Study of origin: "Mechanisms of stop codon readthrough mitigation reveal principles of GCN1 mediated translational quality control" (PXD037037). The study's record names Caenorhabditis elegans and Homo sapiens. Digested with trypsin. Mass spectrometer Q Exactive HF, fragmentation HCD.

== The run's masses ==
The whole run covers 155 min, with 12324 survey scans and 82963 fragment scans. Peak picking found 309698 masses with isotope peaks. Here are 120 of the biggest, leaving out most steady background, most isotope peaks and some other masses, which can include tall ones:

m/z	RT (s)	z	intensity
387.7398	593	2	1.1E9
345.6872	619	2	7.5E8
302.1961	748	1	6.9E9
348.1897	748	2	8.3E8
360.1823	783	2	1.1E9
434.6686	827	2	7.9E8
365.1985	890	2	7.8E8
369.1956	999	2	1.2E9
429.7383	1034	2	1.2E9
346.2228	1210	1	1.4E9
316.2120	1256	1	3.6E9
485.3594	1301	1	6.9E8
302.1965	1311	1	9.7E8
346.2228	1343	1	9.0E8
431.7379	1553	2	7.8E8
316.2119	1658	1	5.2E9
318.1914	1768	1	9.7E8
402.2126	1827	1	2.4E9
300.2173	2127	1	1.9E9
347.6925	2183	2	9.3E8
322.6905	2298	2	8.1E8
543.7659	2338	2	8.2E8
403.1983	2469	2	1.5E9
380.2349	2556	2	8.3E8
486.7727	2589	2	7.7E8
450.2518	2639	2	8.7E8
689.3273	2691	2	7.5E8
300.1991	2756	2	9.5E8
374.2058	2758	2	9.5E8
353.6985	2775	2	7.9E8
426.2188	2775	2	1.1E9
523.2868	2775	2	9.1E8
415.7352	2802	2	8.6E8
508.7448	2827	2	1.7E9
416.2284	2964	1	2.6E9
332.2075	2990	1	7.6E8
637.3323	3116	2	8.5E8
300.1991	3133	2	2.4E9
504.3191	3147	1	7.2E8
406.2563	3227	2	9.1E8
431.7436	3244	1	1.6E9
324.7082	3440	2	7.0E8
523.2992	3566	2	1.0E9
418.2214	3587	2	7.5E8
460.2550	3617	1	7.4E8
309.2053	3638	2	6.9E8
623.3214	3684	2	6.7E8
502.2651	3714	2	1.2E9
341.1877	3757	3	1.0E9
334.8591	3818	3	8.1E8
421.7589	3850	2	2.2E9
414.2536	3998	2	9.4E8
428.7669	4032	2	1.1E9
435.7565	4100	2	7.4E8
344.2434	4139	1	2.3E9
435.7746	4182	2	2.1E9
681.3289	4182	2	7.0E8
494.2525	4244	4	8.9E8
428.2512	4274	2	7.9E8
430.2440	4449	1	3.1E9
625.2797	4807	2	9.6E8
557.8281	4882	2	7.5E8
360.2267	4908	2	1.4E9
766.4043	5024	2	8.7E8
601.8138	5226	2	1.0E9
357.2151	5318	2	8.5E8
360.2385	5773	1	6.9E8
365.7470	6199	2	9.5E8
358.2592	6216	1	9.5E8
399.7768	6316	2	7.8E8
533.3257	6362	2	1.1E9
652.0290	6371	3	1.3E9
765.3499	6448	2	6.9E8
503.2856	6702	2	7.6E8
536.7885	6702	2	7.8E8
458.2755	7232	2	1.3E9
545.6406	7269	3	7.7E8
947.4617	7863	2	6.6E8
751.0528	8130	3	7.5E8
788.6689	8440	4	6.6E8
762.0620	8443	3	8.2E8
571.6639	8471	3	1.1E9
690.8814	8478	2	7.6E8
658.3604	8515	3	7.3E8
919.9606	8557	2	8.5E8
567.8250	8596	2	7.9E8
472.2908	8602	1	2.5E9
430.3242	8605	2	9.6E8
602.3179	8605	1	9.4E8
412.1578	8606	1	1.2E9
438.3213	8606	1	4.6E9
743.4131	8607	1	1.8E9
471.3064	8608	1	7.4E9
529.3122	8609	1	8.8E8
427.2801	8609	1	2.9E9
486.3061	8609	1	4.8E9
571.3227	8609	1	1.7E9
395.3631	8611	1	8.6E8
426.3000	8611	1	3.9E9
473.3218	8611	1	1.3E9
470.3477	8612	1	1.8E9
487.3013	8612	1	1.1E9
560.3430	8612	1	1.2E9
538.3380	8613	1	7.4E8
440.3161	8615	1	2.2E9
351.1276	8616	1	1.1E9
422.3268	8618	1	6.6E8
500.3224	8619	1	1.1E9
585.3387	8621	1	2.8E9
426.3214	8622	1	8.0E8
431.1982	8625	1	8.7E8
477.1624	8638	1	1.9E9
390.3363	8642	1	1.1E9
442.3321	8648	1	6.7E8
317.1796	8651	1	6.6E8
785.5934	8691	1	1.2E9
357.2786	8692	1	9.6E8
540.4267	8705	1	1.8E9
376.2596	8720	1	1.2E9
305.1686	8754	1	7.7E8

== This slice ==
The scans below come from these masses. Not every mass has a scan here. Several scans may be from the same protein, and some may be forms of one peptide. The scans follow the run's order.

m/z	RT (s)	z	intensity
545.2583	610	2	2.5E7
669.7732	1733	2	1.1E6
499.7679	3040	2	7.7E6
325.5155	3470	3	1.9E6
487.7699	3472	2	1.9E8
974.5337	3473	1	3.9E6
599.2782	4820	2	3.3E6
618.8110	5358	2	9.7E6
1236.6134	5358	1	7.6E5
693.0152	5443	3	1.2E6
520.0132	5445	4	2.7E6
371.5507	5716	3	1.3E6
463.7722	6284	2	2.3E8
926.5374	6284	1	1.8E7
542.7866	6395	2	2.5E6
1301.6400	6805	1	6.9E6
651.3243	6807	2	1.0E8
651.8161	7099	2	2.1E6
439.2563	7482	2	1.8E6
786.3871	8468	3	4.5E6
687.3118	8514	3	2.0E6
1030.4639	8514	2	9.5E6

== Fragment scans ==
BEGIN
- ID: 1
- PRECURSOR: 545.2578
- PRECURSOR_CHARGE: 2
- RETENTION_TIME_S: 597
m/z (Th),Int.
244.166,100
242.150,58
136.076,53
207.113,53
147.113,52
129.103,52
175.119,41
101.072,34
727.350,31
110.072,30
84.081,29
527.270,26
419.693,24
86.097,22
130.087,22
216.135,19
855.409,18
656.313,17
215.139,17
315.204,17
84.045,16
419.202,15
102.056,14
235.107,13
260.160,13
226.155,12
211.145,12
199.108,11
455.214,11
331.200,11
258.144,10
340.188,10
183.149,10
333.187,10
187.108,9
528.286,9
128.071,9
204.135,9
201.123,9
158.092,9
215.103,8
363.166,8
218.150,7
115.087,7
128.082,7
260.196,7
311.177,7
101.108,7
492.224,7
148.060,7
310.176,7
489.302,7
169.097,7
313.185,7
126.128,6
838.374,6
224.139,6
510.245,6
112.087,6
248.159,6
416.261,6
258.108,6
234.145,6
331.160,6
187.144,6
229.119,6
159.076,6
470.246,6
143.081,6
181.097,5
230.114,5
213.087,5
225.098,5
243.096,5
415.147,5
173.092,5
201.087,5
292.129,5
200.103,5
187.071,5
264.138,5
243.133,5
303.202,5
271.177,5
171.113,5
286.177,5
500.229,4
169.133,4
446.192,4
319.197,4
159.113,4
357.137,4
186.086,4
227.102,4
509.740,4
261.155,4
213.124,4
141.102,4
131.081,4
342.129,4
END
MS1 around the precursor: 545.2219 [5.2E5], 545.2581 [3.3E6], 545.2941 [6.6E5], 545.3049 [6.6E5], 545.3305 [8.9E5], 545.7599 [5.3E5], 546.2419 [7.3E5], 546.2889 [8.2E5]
Top candidate: AYQAEGHGTR
P(correct): 99%
From: Transmembrane GTPase fzo-1 (fzo-1, Q23424)
Fragment matches: y(1) = 175.119, y(3) = 333.187, y(4) = 470.246, y(5) = 527.270, y(5)^2 = 264.138, y(6) = 656.313, y(7) = 727.350, y(8) = 855.409, y(9)^2 = 509.740, b(2) = 235.107, b(3) = 363.166, y(1)-NH3 = 158.092, y(5)-NH3 = 510.245, y(8)-NH3 = 838.374, y(8)-H2O^2 = 419.202, y(8)-NH3^2 = 419.693, a(2) = 207.113, int. AEG = 258.108, immonium E-H2O = 84.045, immonium Q = 101.072, immonium E = 102.056, immonium H = 110.072, immonium R-NH3 = 112.087, immonium Y = 136.076

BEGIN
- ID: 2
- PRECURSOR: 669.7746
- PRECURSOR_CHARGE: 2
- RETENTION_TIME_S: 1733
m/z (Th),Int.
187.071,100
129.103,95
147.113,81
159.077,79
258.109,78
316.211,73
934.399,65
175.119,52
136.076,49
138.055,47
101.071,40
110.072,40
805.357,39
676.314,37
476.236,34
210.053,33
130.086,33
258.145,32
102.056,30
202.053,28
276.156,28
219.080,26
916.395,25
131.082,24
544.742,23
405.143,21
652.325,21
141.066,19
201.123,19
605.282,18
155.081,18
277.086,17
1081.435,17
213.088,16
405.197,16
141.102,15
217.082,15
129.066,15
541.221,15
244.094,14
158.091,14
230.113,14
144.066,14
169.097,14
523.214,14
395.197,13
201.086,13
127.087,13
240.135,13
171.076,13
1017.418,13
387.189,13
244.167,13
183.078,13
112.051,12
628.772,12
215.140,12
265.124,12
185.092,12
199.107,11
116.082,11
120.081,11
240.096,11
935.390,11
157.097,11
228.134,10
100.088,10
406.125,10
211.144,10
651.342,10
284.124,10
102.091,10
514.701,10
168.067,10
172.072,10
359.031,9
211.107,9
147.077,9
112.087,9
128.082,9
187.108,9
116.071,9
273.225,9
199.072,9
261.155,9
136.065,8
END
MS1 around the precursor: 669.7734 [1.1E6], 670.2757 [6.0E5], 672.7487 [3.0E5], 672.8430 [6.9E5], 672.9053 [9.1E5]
Top candidate: DAAM(ox)EEAEAEEK
P(correct): 99%
From: Probable Hsp90 co-chaperone cdc37 (cdc-37, O02108)
Fragment matches: y(1) = 147.113, y(2) = 276.156, y(3) = 405.197, y(4) = 476.236, y(5) = 605.282, y(6) = 676.314, y(7) = 805.357, y(8) = 934.399, y(9) = 1081.435, y(9)^2 = 541.221, b(2) = 187.071, b(3) = 258.109, b(4) = 405.143, y(1)-H2O = 129.103, y(1)-NH3 = 130.086, y(2)-H2O = 258.145, y(3)-H2O = 387.189, y(8)-H2O = 916.395, b(3)-H2O = 240.096, a(2) = 159.077, a(3) = 230.113, int. M(ox)EE = 406.125, immonium E = 102.056

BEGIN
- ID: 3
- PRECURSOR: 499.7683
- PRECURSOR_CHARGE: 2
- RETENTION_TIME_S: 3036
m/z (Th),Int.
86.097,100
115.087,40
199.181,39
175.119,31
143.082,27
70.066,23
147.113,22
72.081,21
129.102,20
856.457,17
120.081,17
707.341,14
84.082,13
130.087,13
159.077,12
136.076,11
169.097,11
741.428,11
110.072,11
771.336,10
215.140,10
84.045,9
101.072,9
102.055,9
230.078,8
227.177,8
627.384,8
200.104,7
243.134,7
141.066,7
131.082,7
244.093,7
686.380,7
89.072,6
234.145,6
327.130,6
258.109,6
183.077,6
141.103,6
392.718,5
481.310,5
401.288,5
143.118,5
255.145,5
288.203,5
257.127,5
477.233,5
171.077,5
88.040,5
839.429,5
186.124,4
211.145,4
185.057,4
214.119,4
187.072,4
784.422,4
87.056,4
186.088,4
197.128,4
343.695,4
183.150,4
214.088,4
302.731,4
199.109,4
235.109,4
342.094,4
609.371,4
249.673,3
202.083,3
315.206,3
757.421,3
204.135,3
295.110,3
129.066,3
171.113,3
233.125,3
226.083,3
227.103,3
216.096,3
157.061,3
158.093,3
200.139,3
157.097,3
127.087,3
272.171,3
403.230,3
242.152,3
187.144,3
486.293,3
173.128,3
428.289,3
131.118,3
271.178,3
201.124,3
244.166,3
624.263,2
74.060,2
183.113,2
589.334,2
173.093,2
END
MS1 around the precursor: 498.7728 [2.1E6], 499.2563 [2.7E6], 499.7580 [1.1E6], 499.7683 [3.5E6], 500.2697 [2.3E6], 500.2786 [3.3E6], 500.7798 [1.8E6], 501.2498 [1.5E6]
Top candidate: AADNEPLLR
P(correct): 99%
From: Transmembrane GTPase fzo-1 (fzo-1, Q23424)
Fragment matches: y(1) = 175.119, y(2) = 288.203, y(3) = 401.288, y(4)^2 = 249.673, y(5) = 627.384, y(6) = 741.428, y(7) = 856.457, b(2) = 143.082, b(3) = 258.109, y(1)-NH3 = 158.093, y(2)-NH3 = 271.178, y(4)-NH3 = 481.310, y(5)-H2O = 609.371, y(7)-NH3 = 839.429, a(2) = 115.087, immonium P = 70.066, immonium E-H2O = 84.045, immonium L/I = 86.097, immonium N = 87.056, immonium D = 88.040, immonium E = 102.055

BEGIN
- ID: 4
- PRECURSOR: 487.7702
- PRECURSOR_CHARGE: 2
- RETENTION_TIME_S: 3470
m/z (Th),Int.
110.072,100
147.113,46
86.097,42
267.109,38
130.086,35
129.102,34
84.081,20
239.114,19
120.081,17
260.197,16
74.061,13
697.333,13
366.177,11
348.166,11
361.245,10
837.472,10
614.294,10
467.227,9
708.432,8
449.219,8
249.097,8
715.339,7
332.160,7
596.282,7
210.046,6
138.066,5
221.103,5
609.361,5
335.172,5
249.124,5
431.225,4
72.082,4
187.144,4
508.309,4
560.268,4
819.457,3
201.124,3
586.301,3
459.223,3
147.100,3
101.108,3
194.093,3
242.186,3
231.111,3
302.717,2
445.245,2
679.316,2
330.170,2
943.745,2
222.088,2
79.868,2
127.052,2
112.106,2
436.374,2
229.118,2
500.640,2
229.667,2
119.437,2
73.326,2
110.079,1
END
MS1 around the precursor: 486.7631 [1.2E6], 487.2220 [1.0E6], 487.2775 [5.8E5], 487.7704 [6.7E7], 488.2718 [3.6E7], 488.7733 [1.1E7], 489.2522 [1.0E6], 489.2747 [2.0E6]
Top candidate: HEVTFTLK
P(correct): 99%
From: Fatty acid-binding protein homolog 2 (lbp-2, Q20224)
Fragment matches: y(1) = 147.113, y(2) = 260.197, y(3) = 361.245, y(4) = 508.309, y(5) = 609.361, y(6) = 708.432, y(7) = 837.472, b(2) = 267.109, b(3) = 366.177, b(4) = 467.227, b(5) = 614.294, b(6) = 715.339, y(1)-H2O = 129.102, y(1)-NH3 = 130.086, y(2)-H2O = 242.186, y(7)-H2O = 819.457, b(2)-H2O = 249.097, b(3)-H2O = 348.166, b(4)-H2O = 449.219, b(5)-H2O = 596.282, b(6)-H2O = 697.333, a(2) = 239.114, a(5) = 586.301, int. VT = 201.124, int. EV = 229.118, int. TF-H2O = 231.111, int. TF = 249.124, immonium V = 72.082, immonium T = 74.061, immonium K-NH3 = 84.081, immonium L/I = 86.097, immonium K = 101.108, immonium H = 110.072, immonium F = 120.081

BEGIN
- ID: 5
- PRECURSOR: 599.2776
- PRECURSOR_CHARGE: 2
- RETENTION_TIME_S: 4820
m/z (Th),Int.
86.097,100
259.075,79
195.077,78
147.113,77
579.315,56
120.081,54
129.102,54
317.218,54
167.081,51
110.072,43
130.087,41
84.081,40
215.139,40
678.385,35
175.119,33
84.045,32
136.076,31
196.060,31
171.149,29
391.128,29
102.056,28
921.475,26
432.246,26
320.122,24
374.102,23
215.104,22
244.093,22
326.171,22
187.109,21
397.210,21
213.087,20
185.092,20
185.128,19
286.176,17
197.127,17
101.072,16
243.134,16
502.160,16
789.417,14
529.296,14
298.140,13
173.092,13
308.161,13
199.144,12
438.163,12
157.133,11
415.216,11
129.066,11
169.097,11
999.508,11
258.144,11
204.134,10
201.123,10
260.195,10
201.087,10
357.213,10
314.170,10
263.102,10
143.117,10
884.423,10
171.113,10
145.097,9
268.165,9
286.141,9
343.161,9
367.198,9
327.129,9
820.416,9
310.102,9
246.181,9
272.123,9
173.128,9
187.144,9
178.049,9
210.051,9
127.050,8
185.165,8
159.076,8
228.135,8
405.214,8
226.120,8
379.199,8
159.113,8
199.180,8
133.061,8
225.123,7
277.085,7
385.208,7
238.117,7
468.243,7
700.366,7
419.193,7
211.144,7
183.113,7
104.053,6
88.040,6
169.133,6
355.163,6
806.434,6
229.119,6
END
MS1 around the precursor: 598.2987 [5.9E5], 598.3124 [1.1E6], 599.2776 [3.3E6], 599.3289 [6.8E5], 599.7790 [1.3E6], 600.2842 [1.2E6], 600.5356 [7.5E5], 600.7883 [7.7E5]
Top candidate: EM(ox)DQVFDGLK
P(correct): 99%
From: Transmembrane GTPase fzo-1 (fzo-1, Q23424)
Fragment matches: y(1) = 147.113, y(2) = 260.195, y(3) = 317.218, y(4) = 432.246, y(5) = 579.315, y(6) = 678.385, y(7) = 806.434, y(8) = 921.475, b(2) = 277.085, y(1)-H2O = 129.102, y(1)-NH3 = 130.087, y(4)-NH3 = 415.216, y(7)-NH3 = 789.417, b(2)-CH4SO = 213.087, b(2)-H2O = 259.075, b(3)-H2O = 374.102, b(4)-H2O = 502.160, a(1) = 102.056, int. DGL = 286.141, int. FDG = 320.122, int. DQV = 343.161, int. M(ox)DQ = 391.128, int. VFDG = 419.193, immonium E-H2O = 84.045, immonium K-NH3 = 84.081, immonium L/I = 86.097, immonium D = 88.040, immonium Q = 101.072, immonium M = 104.053, immonium F = 120.081

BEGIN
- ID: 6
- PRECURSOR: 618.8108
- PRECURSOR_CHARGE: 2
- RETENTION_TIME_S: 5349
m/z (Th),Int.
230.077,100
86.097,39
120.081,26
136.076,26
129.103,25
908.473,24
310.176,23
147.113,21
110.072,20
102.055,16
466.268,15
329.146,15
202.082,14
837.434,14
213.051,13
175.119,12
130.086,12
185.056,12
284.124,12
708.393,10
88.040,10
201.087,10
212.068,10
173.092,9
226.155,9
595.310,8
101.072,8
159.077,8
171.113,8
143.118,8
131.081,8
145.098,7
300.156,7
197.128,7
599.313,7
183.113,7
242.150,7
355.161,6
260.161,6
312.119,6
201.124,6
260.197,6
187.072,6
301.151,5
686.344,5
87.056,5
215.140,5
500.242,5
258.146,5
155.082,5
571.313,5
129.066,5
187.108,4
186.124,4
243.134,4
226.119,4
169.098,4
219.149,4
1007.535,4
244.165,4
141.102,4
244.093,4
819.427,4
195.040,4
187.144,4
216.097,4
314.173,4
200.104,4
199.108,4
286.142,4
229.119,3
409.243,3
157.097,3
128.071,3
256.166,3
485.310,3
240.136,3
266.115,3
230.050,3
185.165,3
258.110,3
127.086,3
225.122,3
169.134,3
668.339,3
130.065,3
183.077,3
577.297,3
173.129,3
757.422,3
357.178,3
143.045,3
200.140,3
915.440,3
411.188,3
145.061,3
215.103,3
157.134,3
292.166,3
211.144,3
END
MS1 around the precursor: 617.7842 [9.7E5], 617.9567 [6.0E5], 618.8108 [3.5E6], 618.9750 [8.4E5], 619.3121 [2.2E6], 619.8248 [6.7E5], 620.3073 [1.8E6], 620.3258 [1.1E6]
Top candidate: DNVAELEGVYK
P(correct): 99%
From: Transmembrane GTPase fzo-1 (fzo-1, Q23424)
Fragment matches: y(1) = 147.113, y(2) = 310.176, y(3) = 409.243, y(4) = 466.268, y(5) = 595.310, y(6) = 708.393, y(7) = 837.434, y(8) = 908.473, y(9) = 1007.535, b(2) = 230.077, b(3) = 329.146, y(1)-H2O = 129.103, y(1)-NH3 = 130.086, y(2)-H2O = 292.166, y(5)-H2O = 577.297, y(7)-H2O = 819.427, b(2)-H2O = 212.068, b(2)-NH3 = 213.051, b(3)-NH3 = 312.119, a(1) = 88.040, a(2) = 202.082, a(3) = 301.151, int. VA-CO = 143.118, int. GV = 157.097, int. EG-CO = 159.077, int. VA = 171.113, int. AE-CO = 173.092, int. AE-H2O = 183.077, int. EG = 187.072, int. AE = 201.087, int. EL-CO = 215.140, int. EL-H2O = 225.122, int. EL = 243.134, int. EGV = 286.142, int. VAE = 300.156, int. AEL = 314.173, immonium L/I = 86.097, immonium N = 87.056, immonium E = 102.055, immonium Y = 136.076

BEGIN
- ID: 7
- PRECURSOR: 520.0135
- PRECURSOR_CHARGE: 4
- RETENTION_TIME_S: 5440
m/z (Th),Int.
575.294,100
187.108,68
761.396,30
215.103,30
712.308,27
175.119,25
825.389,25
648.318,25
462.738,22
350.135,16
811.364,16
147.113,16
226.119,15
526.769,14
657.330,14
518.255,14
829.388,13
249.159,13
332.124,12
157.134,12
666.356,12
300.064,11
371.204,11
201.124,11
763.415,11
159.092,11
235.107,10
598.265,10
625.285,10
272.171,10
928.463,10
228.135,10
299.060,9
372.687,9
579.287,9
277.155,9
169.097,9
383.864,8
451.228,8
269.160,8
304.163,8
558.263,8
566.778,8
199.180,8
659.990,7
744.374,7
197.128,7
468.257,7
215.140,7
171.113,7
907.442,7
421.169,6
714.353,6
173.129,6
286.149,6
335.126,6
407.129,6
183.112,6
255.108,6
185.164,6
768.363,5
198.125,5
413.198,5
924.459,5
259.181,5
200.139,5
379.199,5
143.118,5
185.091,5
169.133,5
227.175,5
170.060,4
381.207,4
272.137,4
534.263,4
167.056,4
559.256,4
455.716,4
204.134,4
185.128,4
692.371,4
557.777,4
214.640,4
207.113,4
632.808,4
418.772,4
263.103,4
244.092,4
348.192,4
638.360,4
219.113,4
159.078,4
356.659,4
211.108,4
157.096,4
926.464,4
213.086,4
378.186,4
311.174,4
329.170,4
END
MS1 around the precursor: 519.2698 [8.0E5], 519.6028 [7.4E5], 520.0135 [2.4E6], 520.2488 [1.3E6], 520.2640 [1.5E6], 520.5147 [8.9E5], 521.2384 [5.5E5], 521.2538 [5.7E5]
Top candidate: VDRPPTFDPQYGFERPR
P(correct): 99%
From: NADH dehydrogenase [ubiquinone] 1 beta subcomplex subunit 7 (ndub-7, P90789)
Fragment matches: y(1) = 175.119, y(2) = 272.171, y(3)^2 = 214.640, y(6)^2 = 381.207, y(7) = 924.459, y(7)^2 = 462.738, y(8)^2 = 526.769, y(9)^2 = 575.294, y(9)^3 = 383.864, y(10)^2 = 632.808, y(16)^3 = 659.990, b(2) = 215.103, b(3) = 371.204, b(4) = 468.257, b(6) = 666.356, b(14)^2 = 825.389, y(6)-NH3 = 744.374, y(7)-NH3 = 907.442, y(8)-NH3^2 = 518.255, y(9)-NH3^2 = 566.778, b(4)-NH3 = 451.228, b(4)-NH3^2 = 226.119, a(2) = 187.108, a(6) = 638.360, int. DP-CO = 185.091, int. DP = 213.086, int. FD-CO = 235.107, int. FD = 263.103, int. DR = 272.137, int. ER = 286.149

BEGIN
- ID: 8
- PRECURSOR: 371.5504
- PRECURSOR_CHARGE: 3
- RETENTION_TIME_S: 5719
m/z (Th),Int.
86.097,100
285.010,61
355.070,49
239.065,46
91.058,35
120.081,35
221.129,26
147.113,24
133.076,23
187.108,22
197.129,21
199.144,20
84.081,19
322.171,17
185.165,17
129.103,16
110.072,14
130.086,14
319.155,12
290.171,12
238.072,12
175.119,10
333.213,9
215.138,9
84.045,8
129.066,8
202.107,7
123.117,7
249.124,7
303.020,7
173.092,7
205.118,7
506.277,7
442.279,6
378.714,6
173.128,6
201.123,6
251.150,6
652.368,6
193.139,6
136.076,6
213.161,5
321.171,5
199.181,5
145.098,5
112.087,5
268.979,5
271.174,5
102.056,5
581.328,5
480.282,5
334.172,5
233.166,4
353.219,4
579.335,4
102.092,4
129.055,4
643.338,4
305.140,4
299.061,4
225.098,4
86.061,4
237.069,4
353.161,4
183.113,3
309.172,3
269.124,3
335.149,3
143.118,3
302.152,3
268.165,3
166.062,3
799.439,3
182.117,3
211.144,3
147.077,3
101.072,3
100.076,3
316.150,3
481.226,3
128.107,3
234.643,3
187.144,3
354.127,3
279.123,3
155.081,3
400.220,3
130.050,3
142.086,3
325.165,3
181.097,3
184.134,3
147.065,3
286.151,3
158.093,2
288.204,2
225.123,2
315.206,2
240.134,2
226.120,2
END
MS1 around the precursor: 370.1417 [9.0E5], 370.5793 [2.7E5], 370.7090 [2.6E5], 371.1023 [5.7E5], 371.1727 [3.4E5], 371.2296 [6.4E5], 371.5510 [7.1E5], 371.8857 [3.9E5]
Top candidate: LVTFATFK(cm)K
P(correct): 75%
Next best: something else [25%]
From: Fatty acid-binding protein homolog 2 (lbp-2, Q20224) (or a close relative), if the peptide is right
Fragment matches: y(1) = 147.113, y(2) = 333.213, y(3) = 480.282, y(4) = 581.328, y(5) = 652.368, y(6) = 799.439, y(6)^2 = 400.220, b(2) = 213.161, y(1)-H2O = 129.103, y(1)-NH3 = 130.086, y(2)-H2O = 315.206, a(2) = 185.165, immonium K-NH3 = 84.081, immonium L/I = 86.097, immonium F = 120.081

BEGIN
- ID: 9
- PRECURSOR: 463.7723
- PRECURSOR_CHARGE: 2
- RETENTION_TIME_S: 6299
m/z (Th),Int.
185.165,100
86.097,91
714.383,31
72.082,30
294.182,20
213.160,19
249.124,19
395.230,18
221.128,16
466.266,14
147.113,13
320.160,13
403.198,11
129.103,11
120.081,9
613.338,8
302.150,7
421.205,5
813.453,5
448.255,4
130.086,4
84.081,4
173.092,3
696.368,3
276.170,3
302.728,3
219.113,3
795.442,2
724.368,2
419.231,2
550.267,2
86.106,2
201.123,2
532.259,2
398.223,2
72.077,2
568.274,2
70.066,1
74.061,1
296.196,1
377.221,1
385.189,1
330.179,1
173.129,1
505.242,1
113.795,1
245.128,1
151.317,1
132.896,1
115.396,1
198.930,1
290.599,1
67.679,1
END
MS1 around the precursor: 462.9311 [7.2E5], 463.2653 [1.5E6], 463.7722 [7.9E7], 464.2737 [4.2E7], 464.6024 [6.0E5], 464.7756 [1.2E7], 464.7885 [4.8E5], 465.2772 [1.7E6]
Top candidate: LVTFATFK
P(correct): 99%
From: Fatty acid-binding protein homolog 2 (lbp-2, Q20224) (or a close relative)
Fragment matches: y(1) = 147.113, y(2) = 294.182, y(3) = 395.230, y(4) = 466.266, y(5) = 613.338, y(6) = 714.383, y(7) = 813.453, b(2) = 213.160, y(1)-H2O = 129.103, y(1)-NH3 = 130.086, y(2)-H2O = 276.170, y(3)-H2O = 377.221, y(4)-H2O = 448.255, y(6)-H2O = 696.368, y(7)-H2O = 795.442, y(7)-H2O^2 = 398.223, b(3)-H2O = 296.196, a(2) = 185.165, int. AT = 173.092, int. VT-CO = 173.129, int. VT = 201.123, int. FA = 219.113, int. TF-CO = 221.128, int. TF = 249.124, int. TFA-H2O = 302.150, int. TFA = 320.160, int. VTFA = 419.231, immonium V = 72.082, immonium T = 74.061, immonium K-NH3 = 84.081, immonium L/I = 86.097, immonium F = 120.081

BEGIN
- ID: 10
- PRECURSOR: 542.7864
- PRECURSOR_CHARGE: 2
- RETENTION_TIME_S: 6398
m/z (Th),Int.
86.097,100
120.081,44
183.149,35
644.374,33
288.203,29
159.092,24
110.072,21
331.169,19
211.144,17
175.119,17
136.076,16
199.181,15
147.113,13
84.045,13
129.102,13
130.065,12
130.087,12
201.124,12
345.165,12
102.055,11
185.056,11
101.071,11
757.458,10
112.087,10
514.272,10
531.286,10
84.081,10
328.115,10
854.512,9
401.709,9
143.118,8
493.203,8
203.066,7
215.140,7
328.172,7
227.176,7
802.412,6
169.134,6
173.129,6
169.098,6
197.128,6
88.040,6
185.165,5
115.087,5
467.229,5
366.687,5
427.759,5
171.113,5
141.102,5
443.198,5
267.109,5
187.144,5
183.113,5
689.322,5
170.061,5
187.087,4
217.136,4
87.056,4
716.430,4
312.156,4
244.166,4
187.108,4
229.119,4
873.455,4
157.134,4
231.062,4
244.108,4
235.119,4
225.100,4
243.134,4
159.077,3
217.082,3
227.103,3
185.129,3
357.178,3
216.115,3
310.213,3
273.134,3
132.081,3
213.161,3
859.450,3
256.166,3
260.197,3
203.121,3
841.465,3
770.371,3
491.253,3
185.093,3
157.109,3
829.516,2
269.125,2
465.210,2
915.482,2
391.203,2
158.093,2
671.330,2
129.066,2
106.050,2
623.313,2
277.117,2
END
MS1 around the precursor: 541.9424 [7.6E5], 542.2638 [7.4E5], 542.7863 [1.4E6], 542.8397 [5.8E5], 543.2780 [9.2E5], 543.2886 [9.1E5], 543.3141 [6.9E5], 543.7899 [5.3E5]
Top candidate: DDPILQDLR
P(correct): 99%
From: ABC transporter domain-containing protein (abt-4, Q9TXV8)
Fragment matches: y(1) = 175.119, y(2) = 288.203, y(4) = 531.286, y(5) = 644.374, y(6) = 757.458, y(7) = 854.512, y(7)^2 = 427.759, b(2) = 231.062, b(3) = 328.115, y(1)-H2O = 157.109, y(1)-NH3 = 158.093, a(1) = 88.040, a(2) = 203.066, int. LQD = 357.178, immonium Q-NH3 = 84.045, immonium L/I = 86.097, immonium Q = 101.071, immonium R-NH3 = 112.087

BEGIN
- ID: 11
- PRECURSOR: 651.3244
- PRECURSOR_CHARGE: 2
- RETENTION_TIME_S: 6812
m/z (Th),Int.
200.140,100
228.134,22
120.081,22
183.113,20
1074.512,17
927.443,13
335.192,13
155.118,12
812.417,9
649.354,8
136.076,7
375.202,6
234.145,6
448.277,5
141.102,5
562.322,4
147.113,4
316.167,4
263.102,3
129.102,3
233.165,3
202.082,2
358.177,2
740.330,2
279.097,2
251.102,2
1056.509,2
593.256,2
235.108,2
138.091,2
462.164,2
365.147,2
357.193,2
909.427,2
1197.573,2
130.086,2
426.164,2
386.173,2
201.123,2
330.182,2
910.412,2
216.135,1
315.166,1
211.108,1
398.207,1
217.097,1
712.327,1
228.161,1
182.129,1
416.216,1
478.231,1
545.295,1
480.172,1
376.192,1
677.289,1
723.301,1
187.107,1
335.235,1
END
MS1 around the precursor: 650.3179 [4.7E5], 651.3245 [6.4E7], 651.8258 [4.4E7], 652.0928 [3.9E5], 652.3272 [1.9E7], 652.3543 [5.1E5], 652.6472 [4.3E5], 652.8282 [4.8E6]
Top candidate: NLFDYSNLTSK
P(correct): 99%
From: Fatty acid-binding protein homolog 2 (lbp-2, Q20224) (or a close relative)
Fragment matches: y(1) = 147.113, y(2) = 234.145, y(3) = 335.192, y(4) = 448.277, y(5) = 562.322, y(6) = 649.354, y(7) = 812.417, y(8) = 927.443, y(9) = 1074.512, b(2) = 228.134, b(3) = 375.202, b(6) = 740.330, y(1)-H2O = 129.102, y(1)-NH3 = 130.086, y(2)-H2O = 216.135, y(5)-NH3 = 545.295, y(8)-H2O = 909.427, y(8)-NH3 = 910.412, y(9)-H2O = 1056.509, b(2)-NH3 = 211.108, b(3)-H2O = 357.193, b(3)-NH3 = 358.177, b(6)-NH3 = 723.301, a(2) = 200.140, a(6) = 712.327, int. SN = 202.082, int. FD-CO = 235.108, int. YS = 251.102, int. FD = 263.102, int. DY = 279.097, int. SNL = 315.166, int. YSN = 365.147, int. SNLT = 416.216, int. FDY = 426.164, int. YSNL = 478.231, int. DYSN = 480.172, immonium F = 120.081, immonium Y = 136.076

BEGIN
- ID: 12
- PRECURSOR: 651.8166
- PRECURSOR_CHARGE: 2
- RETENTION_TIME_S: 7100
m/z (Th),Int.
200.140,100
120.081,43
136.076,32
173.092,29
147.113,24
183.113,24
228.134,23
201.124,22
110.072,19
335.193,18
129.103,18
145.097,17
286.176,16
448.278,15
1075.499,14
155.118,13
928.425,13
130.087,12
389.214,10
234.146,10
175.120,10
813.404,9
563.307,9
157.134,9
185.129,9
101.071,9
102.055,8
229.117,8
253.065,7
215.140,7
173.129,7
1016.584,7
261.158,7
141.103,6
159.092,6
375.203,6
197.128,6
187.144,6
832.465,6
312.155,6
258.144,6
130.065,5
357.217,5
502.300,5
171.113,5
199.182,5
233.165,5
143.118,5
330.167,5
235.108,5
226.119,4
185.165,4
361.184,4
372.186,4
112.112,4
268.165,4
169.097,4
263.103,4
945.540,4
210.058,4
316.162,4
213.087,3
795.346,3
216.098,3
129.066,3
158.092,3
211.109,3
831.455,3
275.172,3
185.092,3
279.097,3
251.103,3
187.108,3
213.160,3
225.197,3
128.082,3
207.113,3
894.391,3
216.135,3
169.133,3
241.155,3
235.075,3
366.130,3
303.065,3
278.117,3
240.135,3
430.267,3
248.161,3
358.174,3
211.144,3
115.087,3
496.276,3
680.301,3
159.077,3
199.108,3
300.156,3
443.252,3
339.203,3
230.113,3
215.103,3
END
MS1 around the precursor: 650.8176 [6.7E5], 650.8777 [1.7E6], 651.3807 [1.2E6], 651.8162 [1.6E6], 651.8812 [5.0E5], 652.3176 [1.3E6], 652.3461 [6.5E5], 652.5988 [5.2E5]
Compared with scan 11, the neutral mass is about 0.98 Da heavier. Shared peaks include scan 11's b(2), b(3), y(1), y(2), y(3) and y(4). Moved by the same mass: scan 11's y(5) to 563.307, y(7) to 813.404, y(8) to 928.425, y(9) to 1075.499.
Top candidate: NLFDYSN(deam)LTSK
P(correct): 99%
From: Fatty acid-binding protein homolog 2 (lbp-2, Q20224) (or a close relative)
Fragment matches: y(1) = 147.113, y(2) = 234.146, y(3) = 335.193, y(4) = 448.278, y(5) = 563.307, y(7) = 813.404, y(8) = 928.425, y(9) = 1075.499, b(2) = 228.134, b(3) = 375.203, y(1)-H2O = 129.103, y(1)-NH3 = 130.087, y(2)-H2O = 216.135, y(4)-H2O = 430.267, b(2)-NH3 = 211.109, b(3)-NH3 = 358.174, a(2) = 200.140, int. LT-CO = 187.144, int. LT-H2O = 197.128, int. N(deam)L-CO = 201.124, int. LT = 215.140, int. N(deam)L = 229.117, int. LF-CO = 233.165, int. FD-CO = 235.108, int. YS = 251.103, int. LF = 261.158, int. FD = 263.103, int. DY = 279.097, int. N(deam)LT-H2O = 312.155, int. N(deam)LT = 330.167, int. DYS = 366.130, immonium F = 120.081, immonium Y = 136.076

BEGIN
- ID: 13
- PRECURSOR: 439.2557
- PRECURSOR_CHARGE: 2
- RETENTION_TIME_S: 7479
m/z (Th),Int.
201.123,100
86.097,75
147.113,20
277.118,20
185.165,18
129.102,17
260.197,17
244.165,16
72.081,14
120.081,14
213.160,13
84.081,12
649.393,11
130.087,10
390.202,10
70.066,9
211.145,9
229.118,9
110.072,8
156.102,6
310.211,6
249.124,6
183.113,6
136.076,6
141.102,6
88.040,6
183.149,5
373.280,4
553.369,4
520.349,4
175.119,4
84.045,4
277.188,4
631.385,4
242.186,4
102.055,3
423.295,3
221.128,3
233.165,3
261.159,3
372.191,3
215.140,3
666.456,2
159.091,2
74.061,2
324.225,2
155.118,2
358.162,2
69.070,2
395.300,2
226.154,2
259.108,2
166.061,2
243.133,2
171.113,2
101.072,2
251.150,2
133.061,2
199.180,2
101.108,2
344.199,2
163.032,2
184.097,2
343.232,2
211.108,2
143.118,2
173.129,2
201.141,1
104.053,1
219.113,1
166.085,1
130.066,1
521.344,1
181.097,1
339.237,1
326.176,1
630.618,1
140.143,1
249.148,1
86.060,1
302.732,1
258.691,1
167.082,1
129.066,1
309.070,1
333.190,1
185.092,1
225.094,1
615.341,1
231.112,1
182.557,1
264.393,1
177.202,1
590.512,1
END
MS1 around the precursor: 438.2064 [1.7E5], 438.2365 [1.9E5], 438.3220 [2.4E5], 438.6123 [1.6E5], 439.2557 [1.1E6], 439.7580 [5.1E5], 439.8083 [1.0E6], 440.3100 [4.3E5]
Top candidate: DIEFILK
P(correct): 75%
Next best: something else [25%]
From: Transcription initiation factor TFIID subunit 12 (taf-12, Q9U226), if the peptide is right
Fragment matches: y(1) = 147.113, y(2) = 260.197, y(3) = 373.280, y(4) = 520.349, y(5) = 649.393, b(2) = 229.118, b(3) = 358.162, y(1)-H2O = 129.102, y(1)-NH3 = 130.087, y(2)-H2O = 242.186, y(5)-H2O = 631.385, b(2)-H2O = 211.108, a(1) = 88.040, a(2) = 201.123, int. IE-CO = 215.140, int. FI-CO = 233.165, int. IE = 243.133, int. EF-CO = 249.124, int. EF-H2O = 259.108, int. FI = 261.159, int. EF = 277.118, int. IEF-H2O = 372.191, int. IEF = 390.202, immonium E-H2O = 84.045, immonium K-NH3 = 84.081, immonium L/I = 86.097, immonium K = 101.108, immonium E = 102.055, immonium F = 120.081

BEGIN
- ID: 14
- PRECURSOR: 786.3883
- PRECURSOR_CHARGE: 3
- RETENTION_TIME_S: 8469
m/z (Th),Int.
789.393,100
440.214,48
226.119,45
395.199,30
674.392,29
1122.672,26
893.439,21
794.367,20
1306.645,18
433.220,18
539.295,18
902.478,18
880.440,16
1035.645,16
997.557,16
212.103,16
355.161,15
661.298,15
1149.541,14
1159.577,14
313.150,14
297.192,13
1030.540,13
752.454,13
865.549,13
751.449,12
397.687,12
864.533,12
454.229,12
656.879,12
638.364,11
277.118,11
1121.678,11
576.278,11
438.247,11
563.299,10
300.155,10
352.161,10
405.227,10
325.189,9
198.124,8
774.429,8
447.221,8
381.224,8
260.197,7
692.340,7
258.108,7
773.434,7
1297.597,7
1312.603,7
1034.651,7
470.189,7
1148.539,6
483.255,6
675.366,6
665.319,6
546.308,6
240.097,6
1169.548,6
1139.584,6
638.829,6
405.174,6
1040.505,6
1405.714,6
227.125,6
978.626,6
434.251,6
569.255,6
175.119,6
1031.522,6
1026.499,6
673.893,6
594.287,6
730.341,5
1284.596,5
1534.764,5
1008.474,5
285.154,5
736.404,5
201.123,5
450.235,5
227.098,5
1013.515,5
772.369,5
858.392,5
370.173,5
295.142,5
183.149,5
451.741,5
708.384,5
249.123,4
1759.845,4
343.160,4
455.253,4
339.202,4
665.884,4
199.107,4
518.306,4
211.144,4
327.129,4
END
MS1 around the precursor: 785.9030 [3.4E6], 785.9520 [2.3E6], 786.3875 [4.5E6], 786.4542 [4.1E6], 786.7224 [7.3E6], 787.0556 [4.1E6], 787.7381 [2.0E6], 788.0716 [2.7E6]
Top candidate: SAPGGIDPQEVFEQLPEEMRK
P(correct): 99%
From: Probable Hsp90 co-chaperone cdc37 (cdc-37, O02108)
Fragment matches: y(3) = 434.251, y(4) = 563.299, y(5) = 692.340, y(6) = 789.393, y(6)^2 = 395.199, y(7) = 902.478, y(7)^2 = 451.741, y(8) = 1030.540, y(9) = 1159.577, y(10) = 1306.645, y(11) = 1405.714, y(12) = 1534.764, y(14)^2 = 880.440, b(4) = 313.150, b(5) = 370.173, b(6) = 483.255, y(6)-NH3 = 772.369, y(8)-NH3 = 1013.515, b(4)-H2O = 295.142, b(5)-H2O = 352.161, a(4) = 285.154, int. PGG = 212.103, int. APG = 226.119, int. PGGI = 325.189, int. QLP = 339.202, int. GGID = 343.160, int. PQE = 355.161, int. FEQ = 405.174, int. PGGID = 440.214, int. IDPQ = 454.229, int. DPQE = 470.189, int. PQEVFE = 730.341

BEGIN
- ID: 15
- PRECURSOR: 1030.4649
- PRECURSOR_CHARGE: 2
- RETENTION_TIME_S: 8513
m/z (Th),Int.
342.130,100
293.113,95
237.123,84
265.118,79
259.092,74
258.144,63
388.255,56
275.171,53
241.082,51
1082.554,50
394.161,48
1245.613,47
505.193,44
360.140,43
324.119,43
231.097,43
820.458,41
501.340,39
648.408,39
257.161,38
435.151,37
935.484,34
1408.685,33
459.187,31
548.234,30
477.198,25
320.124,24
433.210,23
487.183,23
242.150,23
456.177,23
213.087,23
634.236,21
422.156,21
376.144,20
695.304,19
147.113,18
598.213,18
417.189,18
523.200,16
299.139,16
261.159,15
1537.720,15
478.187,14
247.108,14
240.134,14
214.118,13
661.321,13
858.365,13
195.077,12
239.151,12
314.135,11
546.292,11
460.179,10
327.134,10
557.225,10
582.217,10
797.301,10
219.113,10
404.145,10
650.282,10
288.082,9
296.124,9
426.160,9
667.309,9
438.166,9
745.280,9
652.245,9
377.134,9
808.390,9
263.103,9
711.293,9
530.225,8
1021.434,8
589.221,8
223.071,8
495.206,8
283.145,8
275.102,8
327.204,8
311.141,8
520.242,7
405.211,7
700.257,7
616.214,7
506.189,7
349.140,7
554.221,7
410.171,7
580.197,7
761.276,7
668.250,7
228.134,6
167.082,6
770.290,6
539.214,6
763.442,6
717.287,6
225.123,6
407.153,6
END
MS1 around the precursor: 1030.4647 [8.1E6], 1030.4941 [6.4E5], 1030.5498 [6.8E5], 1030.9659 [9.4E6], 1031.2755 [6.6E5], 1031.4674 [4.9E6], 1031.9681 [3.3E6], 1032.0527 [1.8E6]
Top candidate: EETYEYYFDGDFLIQK
P(correct): 99%
From: Fatty acid-binding protein homolog 2 (lbp-2, Q20224)
Fragment matches: y(1) = 147.113, y(2) = 275.171, y(3) = 388.255, y(4) = 501.340, y(5) = 648.408, y(6) = 763.442, y(7) = 820.458, y(8) = 935.484, y(9) = 1082.554, y(10) = 1245.613, y(11) = 1408.685, y(12) = 1537.720, b(2) = 259.092, b(3) = 360.140, b(4) = 523.200, b(5) = 652.245, y(2)-H2O = 257.161, y(2)-NH3 = 258.144, b(2)-H2O = 241.082, b(3)-H2O = 342.130, b(4)-H2O = 505.193, b(5)-H2O = 634.236, b(6)-H2O = 797.301, a(2) = 231.097, a(4) = 495.206, int. TY-CO = 237.123, int. IQ = 242.150, int. TY-H2O = 247.108, int. FL = 261.159, int. FD = 263.103, int. TY = 265.118, int. YE-H2O = 275.102, int. YF-CO = 283.145, int. DGD = 288.082, int. YE = 293.113, int. YY-CO = 299.139, int. YF = 311.141, int. FDG = 320.124, int. YY = 327.134, int. ETY = 394.161, int. GDFL = 433.210, int. FDGD = 435.151, int. YEY-H2O = 438.166, int. YEY = 456.177, int. TYEY = 557.225

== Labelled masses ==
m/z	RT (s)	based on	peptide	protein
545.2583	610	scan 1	AYQAEGHGTR	fzo-1
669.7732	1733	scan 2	DAAM(ox)EEAEAEEK	cdc-37
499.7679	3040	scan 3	AADNEPLLR	fzo-1
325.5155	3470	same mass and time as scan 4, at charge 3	HEVTFTLK	lbp-2
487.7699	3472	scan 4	HEVTFTLK	lbp-2
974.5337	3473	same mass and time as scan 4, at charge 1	HEVTFTLK	lbp-2
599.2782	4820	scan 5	EM(ox)DQVFDGLK	fzo-1
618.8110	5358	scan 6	DNVAELEGVYK	fzo-1
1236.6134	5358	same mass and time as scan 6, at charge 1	DNVAELEGVYK	fzo-1
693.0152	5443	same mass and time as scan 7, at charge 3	VDRPPTFDPQYGFERPR	ndub-7
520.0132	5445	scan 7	VDRPPTFDPQYGFERPR	ndub-7
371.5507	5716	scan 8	LVTFATFK(cm)K (uncertain)	lbp-2 (or a close relative), if the peptide is right
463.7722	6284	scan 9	LVTFATFK	lbp-2 (or a close relative)
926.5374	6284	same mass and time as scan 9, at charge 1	LVTFATFK	lbp-2 (or a close relative)
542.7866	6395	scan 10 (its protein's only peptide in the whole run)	DDPILQDLR	abt-4 (rests on one peptide)
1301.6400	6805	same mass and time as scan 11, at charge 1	NLFDYSNLTSK	lbp-2 (or a close relative)
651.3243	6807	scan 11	NLFDYSNLTSK	lbp-2 (or a close relative)
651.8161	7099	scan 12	NLFDYSN(deam)LTSK	lbp-2 (or a close relative)
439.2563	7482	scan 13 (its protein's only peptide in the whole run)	DIEFILK (uncertain)	taf-12, if the peptide is right (rests on one peptide)
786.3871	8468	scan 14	SAPGGIDPQEVFEQLPEEMRK	cdc-37
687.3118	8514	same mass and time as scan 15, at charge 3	EETYEYYFDGDFLIQK	lbp-2
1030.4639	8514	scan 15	EETYEYYFDGDFLIQK	lbp-2

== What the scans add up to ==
- Scans 1, 3, 5 and 6: 4 peptides of Transmembrane GTPase fzo-1 (fzo-1, Q23424). These scans cover residues 31-39, 56-66, 335-344 and 704-713 of its 774 residues.
- Scans 2 and 14: 2 peptides of Probable Hsp90 co-chaperone cdc37 (cdc-37, O02108). These scans cover residues 273-284 and 290-310 of its 370 residues.
- Scans 4, 9, 11, 12 and 15: 4 peptides of Fatty acid-binding protein homolog 2 (lbp-2, Q20224). These scans cover residues 54-61, 71-81, 105-112 and 130-145 of its 161 residues. 2 of the peptides could also come from a close relative. Scan 8 may belong here too.